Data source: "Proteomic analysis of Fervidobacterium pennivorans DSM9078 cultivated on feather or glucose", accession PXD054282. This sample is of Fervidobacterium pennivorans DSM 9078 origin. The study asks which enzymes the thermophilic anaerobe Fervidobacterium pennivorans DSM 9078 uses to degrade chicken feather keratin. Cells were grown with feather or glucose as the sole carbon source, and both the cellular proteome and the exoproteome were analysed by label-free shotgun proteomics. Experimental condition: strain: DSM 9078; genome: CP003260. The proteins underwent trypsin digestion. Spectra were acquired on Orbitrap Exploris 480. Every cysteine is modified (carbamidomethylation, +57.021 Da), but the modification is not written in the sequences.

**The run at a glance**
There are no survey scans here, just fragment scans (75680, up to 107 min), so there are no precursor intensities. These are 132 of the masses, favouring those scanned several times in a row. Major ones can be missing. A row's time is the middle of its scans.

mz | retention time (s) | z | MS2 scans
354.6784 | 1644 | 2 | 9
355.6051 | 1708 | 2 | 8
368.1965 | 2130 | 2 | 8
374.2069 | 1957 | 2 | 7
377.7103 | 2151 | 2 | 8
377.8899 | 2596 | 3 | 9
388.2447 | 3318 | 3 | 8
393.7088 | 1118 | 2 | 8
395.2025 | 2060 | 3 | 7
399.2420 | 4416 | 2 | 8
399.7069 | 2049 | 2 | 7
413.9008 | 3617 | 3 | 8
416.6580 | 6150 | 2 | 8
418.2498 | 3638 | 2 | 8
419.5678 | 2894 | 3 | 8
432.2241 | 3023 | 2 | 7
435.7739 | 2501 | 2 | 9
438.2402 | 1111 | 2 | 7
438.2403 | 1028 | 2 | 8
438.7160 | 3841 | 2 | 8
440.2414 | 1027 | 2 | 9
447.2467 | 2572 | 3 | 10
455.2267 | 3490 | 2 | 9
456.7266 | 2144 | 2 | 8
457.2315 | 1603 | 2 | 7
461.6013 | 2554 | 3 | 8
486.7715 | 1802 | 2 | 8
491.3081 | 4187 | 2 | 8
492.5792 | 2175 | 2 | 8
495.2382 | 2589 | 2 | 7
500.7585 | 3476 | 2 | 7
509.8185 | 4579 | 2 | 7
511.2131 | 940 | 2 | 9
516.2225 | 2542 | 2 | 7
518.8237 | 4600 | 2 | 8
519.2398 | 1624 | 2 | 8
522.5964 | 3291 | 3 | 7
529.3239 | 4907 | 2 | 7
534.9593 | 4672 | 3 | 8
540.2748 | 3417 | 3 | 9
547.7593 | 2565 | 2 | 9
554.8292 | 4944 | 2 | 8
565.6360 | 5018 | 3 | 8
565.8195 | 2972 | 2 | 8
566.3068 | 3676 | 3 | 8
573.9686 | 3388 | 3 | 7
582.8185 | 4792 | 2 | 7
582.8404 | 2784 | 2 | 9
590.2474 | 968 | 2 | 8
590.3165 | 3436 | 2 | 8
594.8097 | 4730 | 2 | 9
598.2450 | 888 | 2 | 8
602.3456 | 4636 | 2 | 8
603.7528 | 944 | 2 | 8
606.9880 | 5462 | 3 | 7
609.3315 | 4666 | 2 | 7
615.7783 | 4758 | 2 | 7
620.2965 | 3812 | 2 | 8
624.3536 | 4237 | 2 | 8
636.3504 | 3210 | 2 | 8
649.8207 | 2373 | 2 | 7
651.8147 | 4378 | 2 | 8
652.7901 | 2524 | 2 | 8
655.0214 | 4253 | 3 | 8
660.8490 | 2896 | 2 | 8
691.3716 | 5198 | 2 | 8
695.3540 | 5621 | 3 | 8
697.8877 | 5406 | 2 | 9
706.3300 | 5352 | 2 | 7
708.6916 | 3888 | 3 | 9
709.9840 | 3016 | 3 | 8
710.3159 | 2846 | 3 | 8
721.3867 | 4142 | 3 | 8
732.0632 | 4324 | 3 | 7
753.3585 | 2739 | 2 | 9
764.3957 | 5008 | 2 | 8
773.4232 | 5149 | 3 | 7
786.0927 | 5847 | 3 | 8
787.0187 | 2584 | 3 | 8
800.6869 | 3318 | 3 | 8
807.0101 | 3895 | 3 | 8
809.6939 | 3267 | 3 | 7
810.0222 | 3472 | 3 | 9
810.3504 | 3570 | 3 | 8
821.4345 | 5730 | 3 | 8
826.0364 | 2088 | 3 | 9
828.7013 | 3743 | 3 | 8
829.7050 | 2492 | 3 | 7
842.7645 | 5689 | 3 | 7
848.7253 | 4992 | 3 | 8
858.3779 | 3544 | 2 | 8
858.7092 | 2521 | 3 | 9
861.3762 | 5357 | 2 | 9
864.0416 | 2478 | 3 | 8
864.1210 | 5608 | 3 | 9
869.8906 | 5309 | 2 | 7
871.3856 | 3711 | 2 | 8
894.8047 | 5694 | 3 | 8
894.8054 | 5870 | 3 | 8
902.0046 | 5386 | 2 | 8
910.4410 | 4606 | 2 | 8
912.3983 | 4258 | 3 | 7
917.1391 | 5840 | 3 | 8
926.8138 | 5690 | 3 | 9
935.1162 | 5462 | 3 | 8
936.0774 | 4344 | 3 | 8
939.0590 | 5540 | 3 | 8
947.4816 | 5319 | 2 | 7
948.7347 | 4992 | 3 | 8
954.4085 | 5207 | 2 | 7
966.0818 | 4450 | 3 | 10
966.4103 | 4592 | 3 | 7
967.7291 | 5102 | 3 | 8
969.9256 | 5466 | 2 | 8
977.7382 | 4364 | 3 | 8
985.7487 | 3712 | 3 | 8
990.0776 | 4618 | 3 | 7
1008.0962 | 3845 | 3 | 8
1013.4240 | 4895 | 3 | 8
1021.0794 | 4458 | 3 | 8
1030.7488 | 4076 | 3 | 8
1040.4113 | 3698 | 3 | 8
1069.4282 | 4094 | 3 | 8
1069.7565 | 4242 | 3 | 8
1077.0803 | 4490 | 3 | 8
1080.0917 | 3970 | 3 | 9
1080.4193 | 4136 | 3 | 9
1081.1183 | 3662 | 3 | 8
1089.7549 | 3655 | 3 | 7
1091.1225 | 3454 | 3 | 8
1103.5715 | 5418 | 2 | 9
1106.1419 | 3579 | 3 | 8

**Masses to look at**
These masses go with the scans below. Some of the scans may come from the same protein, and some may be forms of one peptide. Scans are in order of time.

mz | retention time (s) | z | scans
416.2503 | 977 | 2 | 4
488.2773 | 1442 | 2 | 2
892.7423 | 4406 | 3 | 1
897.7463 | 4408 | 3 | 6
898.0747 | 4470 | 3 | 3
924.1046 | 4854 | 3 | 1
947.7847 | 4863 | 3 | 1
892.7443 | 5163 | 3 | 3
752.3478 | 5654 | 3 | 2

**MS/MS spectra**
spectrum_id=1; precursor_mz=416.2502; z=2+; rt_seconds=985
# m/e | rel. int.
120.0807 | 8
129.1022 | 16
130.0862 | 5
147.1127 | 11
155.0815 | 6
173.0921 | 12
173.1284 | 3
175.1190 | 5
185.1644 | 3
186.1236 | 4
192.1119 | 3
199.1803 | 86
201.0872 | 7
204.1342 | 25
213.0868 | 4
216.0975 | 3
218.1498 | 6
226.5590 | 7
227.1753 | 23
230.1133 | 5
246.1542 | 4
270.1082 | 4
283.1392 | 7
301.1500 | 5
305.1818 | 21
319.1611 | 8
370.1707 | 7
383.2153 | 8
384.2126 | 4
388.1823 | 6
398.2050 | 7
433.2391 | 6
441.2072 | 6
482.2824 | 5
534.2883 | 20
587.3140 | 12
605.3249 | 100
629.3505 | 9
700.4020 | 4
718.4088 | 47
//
Peak annotations: y1 (147.1127); y2 (218.1498); y3 (305.1818); y4 (433.2391); y5 (534.2883); y6 (605.3249); y7 (718.4088); b2 (227.1753); y1-18 (129.1022); y1-17 (130.0862); y6-18 (587.3140); y7-18 (700.4020); a2 (199.1803); int. AT-18 (155.0815); int. AT (173.0921); int. QS (216.0975); int. TQ (230.1133); int. ATQ-18 (283.1392); int. ATQ (301.1500); int. ATQS (388.1823)
Candidate sequences:
1. ILATQSAK, confident, 99%
Protein: Uncharacterized protein (Ferpe_1343, H9UD27)

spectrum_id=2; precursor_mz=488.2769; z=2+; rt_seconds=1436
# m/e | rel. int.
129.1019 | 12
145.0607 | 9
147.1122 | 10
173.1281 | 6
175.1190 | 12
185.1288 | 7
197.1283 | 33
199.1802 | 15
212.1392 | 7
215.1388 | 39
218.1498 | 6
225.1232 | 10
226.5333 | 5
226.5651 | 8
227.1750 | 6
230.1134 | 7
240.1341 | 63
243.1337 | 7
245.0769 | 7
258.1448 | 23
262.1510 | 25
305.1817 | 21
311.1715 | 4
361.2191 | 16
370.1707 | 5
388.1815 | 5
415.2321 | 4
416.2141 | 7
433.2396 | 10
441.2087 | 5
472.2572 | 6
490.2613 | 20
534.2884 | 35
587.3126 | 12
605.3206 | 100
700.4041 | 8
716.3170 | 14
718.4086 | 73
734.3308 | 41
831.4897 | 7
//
Against scan 1, this peptide measures about 144.05 Da heavier. The peaks in common include that scan's y1, y2, y3, y4, y5, y6 and y7.
Peak annotations: y1 (147.1122); y2 (218.1498); y3 (305.1817); y4 (433.2396); y5 (534.2884); y6 (605.3206); y7 (718.4086); y8 (831.4897); b2 (145.0607); b3 (258.1448); y1-18 (129.1019); y4-18 (415.2321); y4-17 (416.2141); y6-18 (587.3126); y7-18 (700.4041); b3-18 (240.1341); int. LA (185.1288); int. IL-28 (199.1802); int. IL (227.1750); int. TQ (230.1134); int. ATQS (388.1815)
Candidate sequences:
1. GSILATQSAK, confident, 99%
Protein: Uncharacterized protein (Ferpe_1343, H9UD27)

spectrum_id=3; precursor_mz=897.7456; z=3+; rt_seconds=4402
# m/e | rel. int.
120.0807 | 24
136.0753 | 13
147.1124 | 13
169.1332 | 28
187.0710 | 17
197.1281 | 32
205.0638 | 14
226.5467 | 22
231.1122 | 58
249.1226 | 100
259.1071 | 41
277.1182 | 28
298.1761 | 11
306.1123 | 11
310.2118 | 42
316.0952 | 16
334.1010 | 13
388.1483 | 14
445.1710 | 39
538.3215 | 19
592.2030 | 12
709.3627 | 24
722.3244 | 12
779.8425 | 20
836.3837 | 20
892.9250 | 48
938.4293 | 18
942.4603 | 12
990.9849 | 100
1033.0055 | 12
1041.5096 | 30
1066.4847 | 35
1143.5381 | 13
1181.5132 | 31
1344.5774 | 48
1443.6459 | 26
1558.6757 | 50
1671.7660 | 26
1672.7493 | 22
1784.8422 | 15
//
Peak annotations: y1 (147.1124); y5 (709.3627); y7 (938.4293); y8 (1066.4847); y9 (1181.5132); y10 (1344.5774); y11 (1443.6459); y11^2 (722.3244); y12 (1558.6757); y12^2 (779.8425); y13 (1671.7660); y13^2 (836.3837); y14 (1784.8422); y14^2 (892.9250); y15^2 (942.4603); y16^2 (990.9849); y17^2 (1041.5096); y19^2 (1143.5381); b2 (277.1182); y17-17^2 (1033.0055); b2-18 (259.1071); b3-18 (388.1483); b4-18 (445.1710); b5-18 (592.2030); a2 (249.1226); int. PV-28 (169.1332); int. EG (187.0710); int. PV (197.1281); int. GM[Oxidation] (205.0638); int. TPV (298.1761); int. GM[Oxidation]T (306.1123); int. PVL (310.2118); int. PVLID (538.3215); Imm-F (120.0807); Imm-Y (136.0753)
Candidate sequences:
1. EFEGM[Oxidation]TPVLIDVYDQNDNRYEK, confident, 99%
Protein: Uncharacterized protein (Ferpe_1343, H9UD27)

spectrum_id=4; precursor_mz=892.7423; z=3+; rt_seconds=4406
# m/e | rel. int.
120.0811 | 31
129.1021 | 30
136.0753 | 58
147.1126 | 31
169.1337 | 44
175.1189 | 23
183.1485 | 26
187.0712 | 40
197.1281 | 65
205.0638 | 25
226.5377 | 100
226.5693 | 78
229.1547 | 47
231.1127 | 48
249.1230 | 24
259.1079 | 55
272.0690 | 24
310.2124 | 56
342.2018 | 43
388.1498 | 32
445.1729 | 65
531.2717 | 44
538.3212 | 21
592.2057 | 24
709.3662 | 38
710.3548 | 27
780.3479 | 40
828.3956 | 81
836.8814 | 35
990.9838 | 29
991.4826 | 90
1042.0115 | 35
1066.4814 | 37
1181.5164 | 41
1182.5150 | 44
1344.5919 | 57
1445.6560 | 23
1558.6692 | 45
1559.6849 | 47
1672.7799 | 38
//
Peak annotations: y1 (147.1126); y5 (709.3662); y9 (1182.5150); y12 (1559.6849); y12^2 (780.3479); y13 (1672.7799); y13^2 (836.8814); y16^2 (991.4826); y17^2 (1042.0115); y1-18 (129.1021); b2-18 (259.1079); b3-18 (388.1498); b4-18 (445.1729); a2 (249.1230); int. PVL (310.2124); Imm-F (120.0811); Imm-Y (136.0753)
Candidate sequences:
1. EFEGMTPVLIDVYDQ[Deamidated]NDNRYEK, unlikely, 10%
2. EFEGMTPVLIDVYDQN[Deamidated]DNRYEK, unlikely, 10%
3. EFEGMTPVLIDVYDQNDN[Deamidated]RYEK, unlikely, 5%
Same sequence; the site is what is uncertain.
Protein: Uncharacterized protein (Ferpe_1343, H9UD27), if the peptide is right

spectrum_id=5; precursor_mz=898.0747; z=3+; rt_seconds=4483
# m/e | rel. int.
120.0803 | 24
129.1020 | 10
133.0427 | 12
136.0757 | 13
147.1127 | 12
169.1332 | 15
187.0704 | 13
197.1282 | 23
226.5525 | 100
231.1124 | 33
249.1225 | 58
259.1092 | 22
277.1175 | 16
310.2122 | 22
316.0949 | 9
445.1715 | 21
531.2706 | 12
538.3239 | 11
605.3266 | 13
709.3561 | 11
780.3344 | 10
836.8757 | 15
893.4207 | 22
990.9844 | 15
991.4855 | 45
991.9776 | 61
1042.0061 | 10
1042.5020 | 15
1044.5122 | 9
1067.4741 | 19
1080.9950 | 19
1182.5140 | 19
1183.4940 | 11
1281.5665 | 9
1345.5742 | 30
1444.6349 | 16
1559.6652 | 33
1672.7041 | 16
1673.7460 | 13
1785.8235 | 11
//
Compared with scan 3, the neutral mass is about 0.99 Da heavier. Shared peaks include that scan's b2, y1 and y5. Moved by the same mass: that scan's y8 to 1067.4741, y9 to 1182.5140, y10 to 1345.5742, y11 to 1444.6349, y12 to 1559.6652.
Peak annotations: y1 (147.1127); y5 (709.3561); y8 (1067.4741); y9 (1182.5140); y10 (1345.5742); y11 (1444.6349); y12 (1559.6652); y12^2 (780.3344); y13^2 (836.8757); y14 (1785.8235); y14^2 (893.4207); y16^2 (991.4855); y17^2 (1042.0061); b2 (277.1175); y1-18 (129.1020); b2-18 (259.1092); b4-18 (445.1715); a2 (249.1225); int. PV-28 (169.1332); int. EG (187.0704); int. PV (197.1282); int. PVL (310.2122); int. PVLID (538.3239); Imm-F (120.0803); Imm-Y (136.0757); y17^2 iso1 (1042.5020)
Candidate sequences:
1. EFEGM[Oxidation]TPVLIDVYDQ[Deamidated]NDNRYEK, possible, 55%
2. EFEGM[Oxidation]TPVLIDVYDQN[Deamidated]DNRYEK, possible, 40%
Same sequence; the site is what is uncertain.
Protein: Uncharacterized protein (Ferpe_1343, H9UD27)

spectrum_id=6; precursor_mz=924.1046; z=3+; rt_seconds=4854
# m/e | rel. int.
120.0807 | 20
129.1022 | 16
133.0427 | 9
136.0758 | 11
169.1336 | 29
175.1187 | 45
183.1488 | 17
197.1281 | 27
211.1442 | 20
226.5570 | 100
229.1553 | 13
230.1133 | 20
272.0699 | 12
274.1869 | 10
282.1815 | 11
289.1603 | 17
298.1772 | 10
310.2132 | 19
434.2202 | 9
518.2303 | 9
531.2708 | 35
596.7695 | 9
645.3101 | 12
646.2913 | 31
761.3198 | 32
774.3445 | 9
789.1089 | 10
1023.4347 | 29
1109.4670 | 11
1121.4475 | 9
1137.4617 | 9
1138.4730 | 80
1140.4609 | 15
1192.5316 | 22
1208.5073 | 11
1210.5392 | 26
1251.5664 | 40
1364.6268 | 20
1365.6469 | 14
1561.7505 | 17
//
Peak annotations: y1 (175.1187); y2 (289.1603); y4 (518.2303); y5 (646.2913); y6 (761.3198); y8 (1023.4347); y9 (1138.4730); y10 (1251.5664); y11 (1364.6268); b2 (230.1133); b6 (645.3101); b11 (1210.5392); y9-17 (1121.4475); b11-18 (1192.5316); b11-18^2 (596.7695); int. PV-28 (169.1336); int. PV (197.1281); int. TPV (298.1772); int. PVL (310.2132); Imm-F (120.0807); Imm-Y (136.0758)
Candidate sequences:
1. TQSAKEFEGMTPVLIDVYDQNDNR, confident, 99%
Protein: Uncharacterized protein (Ferpe_1343, H9UD27)

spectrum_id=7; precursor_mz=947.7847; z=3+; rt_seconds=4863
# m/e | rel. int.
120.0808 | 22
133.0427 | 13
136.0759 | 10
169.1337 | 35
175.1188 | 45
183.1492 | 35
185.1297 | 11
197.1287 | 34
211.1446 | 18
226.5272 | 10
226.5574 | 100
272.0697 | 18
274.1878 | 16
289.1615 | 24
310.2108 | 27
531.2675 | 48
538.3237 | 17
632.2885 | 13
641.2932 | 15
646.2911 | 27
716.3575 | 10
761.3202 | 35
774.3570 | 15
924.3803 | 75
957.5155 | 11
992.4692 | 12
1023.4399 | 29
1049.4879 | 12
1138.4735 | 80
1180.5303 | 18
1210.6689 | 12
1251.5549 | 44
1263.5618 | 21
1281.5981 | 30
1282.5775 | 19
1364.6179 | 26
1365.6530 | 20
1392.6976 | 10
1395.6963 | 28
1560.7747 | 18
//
Compared with scan 6, the neutral mass is about 71.04 Da heavier. Shared peaks include scan 6's y1, y2, y5, y6, y8, y9 and y10. Moved by the same mass: that scan's b6 to 716.3575 (b7 here).
Peak annotations: y1 (175.1188); y2 (289.1615); y5 (646.2911); y6 (761.3202); y7 (924.3803); y8 (1023.4399); y9 (1138.4735); y10 (1251.5549); y13 (1560.7747); b7 (716.3575); b9 (992.4692); b10 (1049.4879); b11 (1180.5303); b12^2 (641.2932); b12-18 (1263.5618); b12-18^2 (632.2885); int. PV-28 (169.1337); int. PV (197.1287); int. PVL (310.2108); int. PVLID (538.3237); Imm-F (120.0808); Imm-Y (136.0759)
Candidate sequences:
1. ATQSAKEFEGMTPVLIDVYDQNDNR, confident, 99%
Protein: Uncharacterized protein (Ferpe_1343, H9UD27)

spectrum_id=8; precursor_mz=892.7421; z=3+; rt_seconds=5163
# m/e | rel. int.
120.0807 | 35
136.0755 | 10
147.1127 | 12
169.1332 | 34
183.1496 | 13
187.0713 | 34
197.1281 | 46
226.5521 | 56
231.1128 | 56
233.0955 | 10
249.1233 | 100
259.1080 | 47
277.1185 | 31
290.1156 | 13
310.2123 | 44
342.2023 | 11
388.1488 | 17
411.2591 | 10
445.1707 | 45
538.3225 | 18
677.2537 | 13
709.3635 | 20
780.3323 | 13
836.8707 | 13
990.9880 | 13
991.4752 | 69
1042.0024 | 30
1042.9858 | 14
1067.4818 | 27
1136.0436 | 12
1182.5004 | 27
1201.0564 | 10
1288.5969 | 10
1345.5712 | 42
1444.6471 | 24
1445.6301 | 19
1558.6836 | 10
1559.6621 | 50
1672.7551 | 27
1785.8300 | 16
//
Against scan 3, the neutral mass is about 15.01 Da lighter. The peaks in common include that scan's b2, y1 and y5. Moved by the same mass, divided by the ion's charge: scan 3's y19^2 to 1136.0436.
Peak annotations: y1 (147.1127); y5 (709.3635); y8 (1067.4818); y9 (1182.5004); y10 (1345.5712); y11 (1444.6471); y12 (1559.6621); y12^2 (780.3323); y13 (1672.7551); y13^2 (836.8707); y14 (1785.8300); y16^2 (991.4752); y17^2 (1042.0024); y19^2 (1136.0436); b2 (277.1185); b20^2 (1201.0564); b2-18 (259.1080); b3-18 (388.1488); b4-18 (445.1707); b6-18 (677.2537); a2 (249.1233); int. PV-28 (169.1332); int. EG (187.0713); int. PV (197.1281); int. MT (233.0955); int. GMT (290.1156); int. PVL (310.2123); int. LID (342.2023); int. TPVL (411.2591); int. PVLID (538.3225); Imm-F (120.0807); Imm-Y (136.0755)
Candidate sequences:
1. EFEGMTPVLIDVYDQ[Deamidated]NDNRYEK, possible, 55%
2. EFEGMTPVLIDVYDQN[Deamidated]DNRYEK, possible, 40%
Same sequence; the site is what is uncertain.
Protein: Uncharacterized protein (Ferpe_1343, H9UD27)

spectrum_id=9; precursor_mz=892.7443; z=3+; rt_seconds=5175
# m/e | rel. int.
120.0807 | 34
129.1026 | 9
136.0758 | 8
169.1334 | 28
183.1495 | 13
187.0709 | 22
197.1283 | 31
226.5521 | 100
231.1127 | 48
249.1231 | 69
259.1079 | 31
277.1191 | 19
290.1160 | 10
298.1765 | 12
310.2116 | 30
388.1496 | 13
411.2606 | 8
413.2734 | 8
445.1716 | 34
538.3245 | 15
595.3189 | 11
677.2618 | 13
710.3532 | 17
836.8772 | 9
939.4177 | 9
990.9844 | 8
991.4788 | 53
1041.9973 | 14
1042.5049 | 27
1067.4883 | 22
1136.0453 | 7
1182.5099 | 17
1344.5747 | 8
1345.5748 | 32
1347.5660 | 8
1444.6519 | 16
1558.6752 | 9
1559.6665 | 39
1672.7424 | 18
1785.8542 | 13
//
Peak annotations: y4 (595.3189); y5 (710.3532); y7 (939.4177); y8 (1067.4883); y9 (1182.5099); y10 (1345.5748); y11 (1444.6519); y12 (1559.6665); y13 (1672.7424); y13^2 (836.8772); y14 (1785.8542); y16^2 (991.4788); y17^2 (1041.9973); y19^2 (1136.0453); b2 (277.1191); y1-18 (129.1026); b2-18 (259.1079); b3-18 (388.1496); b4-18 (445.1716); b6-18 (677.2618); a2 (249.1231); int. PV-28 (169.1334); int. EG (187.0709); int. PV (197.1283); int. GMT (290.1160); int. TPV (298.1765); int. PVL (310.2116); int. TPVL (411.2606); int. PVLID (538.3245); Imm-F (120.0807); Imm-Y (136.0758); y17^2 iso1 (1042.5049)
Candidate sequences:
1. EFEGMTPVLIDVYDQNDN[Deamidated]RYEK, confident, 98%
Protein: Uncharacterized protein (Ferpe_1343, H9UD27)

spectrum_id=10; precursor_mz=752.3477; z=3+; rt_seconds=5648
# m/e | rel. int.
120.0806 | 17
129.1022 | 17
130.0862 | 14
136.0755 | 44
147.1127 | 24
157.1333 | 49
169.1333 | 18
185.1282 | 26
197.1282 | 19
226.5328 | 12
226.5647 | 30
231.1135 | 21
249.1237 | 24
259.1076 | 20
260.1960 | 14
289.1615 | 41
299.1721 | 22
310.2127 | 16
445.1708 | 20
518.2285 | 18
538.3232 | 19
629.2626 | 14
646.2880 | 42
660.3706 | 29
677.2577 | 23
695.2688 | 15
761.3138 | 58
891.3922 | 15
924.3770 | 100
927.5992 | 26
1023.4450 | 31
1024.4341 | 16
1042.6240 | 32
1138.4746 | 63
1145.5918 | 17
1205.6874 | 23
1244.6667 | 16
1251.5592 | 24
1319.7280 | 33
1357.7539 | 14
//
Relative to scan 6, the neutral mass is about 515.27 Da lighter. Shared peaks include that scan's y2, y4, y5, y6, y8, y9 and y10. Moved by the same mass: that scan's b11 to 695.2688 (b6 here).
Peak annotations: y2 (289.1615); y4 (518.2285); y5 (646.2880); y6 (761.3138); y7 (924.3770); y8 (1023.4450); y9 (1138.4746); y10 (1251.5592); b6 (695.2688); b8 (891.3922); y5-17 (629.2626); b2-18 (259.1076); b4-18 (445.1708); b6-18 (677.2577); a2 (249.1237); int. PV-28 (169.1333); int. PV (197.1282); int. PVL (310.2127); int. PVLID (538.3232); Imm-F (120.0806); Imm-Y (136.0755)
Candidate sequences:
1. EFEGMTPVLIDVYDQNDNR, confident, 99%
Protein: Uncharacterized protein (Ferpe_1343, H9UD27)

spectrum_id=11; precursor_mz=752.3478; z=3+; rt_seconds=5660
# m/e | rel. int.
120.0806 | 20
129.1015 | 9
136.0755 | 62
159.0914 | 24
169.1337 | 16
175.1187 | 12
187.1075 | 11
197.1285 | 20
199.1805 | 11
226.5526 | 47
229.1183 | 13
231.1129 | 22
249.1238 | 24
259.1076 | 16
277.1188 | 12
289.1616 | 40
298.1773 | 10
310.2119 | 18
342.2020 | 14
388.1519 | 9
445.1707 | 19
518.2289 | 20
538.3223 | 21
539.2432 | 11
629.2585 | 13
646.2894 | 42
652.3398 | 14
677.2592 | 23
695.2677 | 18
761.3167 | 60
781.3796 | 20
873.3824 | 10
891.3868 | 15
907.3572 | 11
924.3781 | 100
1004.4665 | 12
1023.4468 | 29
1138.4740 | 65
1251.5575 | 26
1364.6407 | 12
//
Same precursor as scan 10 and at about the same time. Shared peaks include scan 10's y2, y4, y5, y6, y7, y8, y9 and y10.
Peak annotations: y1 (175.1187); y2 (289.1616); y4 (518.2289); y5 (646.2894); y6 (761.3167); y7 (924.3781); y8 (1023.4468); y9 (1138.4740); y10 (1251.5575); y11 (1364.6407); b2 (277.1188); b6 (695.2677); b8 (891.3868); b9 (1004.4665); y5-17 (629.2585); y7-17 (907.3572); b2-18 (259.1076); b3-18 (388.1519); b4-18 (445.1707); b6-18 (677.2592); b8-18 (873.3824); a2 (249.1238); int. PV-28 (169.1337); int. PV (197.1285); int. ID (229.1183); int. TPV (298.1773); int. PVL (310.2119); int. LID (342.2020); int. PVLID (538.3223); Imm-F (120.0806); Imm-Y (136.0755)
Candidate sequences:
1. EFEGMTPVLIDVYDQNDNR, confident, 99%
Protein: Uncharacterized protein (Ferpe_1343, H9UD27)

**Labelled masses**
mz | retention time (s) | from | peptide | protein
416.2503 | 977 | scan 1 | ILATQSAK | Uncharacterized protein (H9UD27)
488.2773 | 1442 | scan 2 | GSILATQSAK | Uncharacterized protein (H9UD27)
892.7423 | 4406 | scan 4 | EFEGMTPVLIDVYDQ[Deamidated]NDNRYEK (only a guess) | Uncharacterized protein (H9UD27), if the peptide is right
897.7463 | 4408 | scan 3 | EFEGM[Oxidation]TPVLIDVYDQNDNRYEK | Uncharacterized protein (H9UD27)
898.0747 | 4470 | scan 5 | EFEGM[Oxidation]TPVLIDVYDQ[Deamidated]NDNRYEK (site uncertain) | Uncharacterized protein (H9UD27)
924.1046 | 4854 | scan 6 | TQSAKEFEGMTPVLIDVYDQNDNR | Uncharacterized protein (H9UD27)
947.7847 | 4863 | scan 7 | ATQSAKEFEGMTPVLIDVYDQNDNR | Uncharacterized protein (H9UD27)
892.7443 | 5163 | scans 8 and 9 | EFEGMTPVLIDVYDQNDN[Deamidated]RYEK | Uncharacterized protein (H9UD27)
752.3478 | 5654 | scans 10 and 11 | EFEGMTPVLIDVYDQNDNR | Uncharacterized protein (H9UD27)

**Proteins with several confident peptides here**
- Scans 1, 2, 3, 5, 6, 7, 8, 9, 10 and 11: 6 peptides of Uncharacterized protein (Ferpe_1343, H9UD27). These scans cover residues 469-500 of its 804 residues. Scan 4 may belong here too.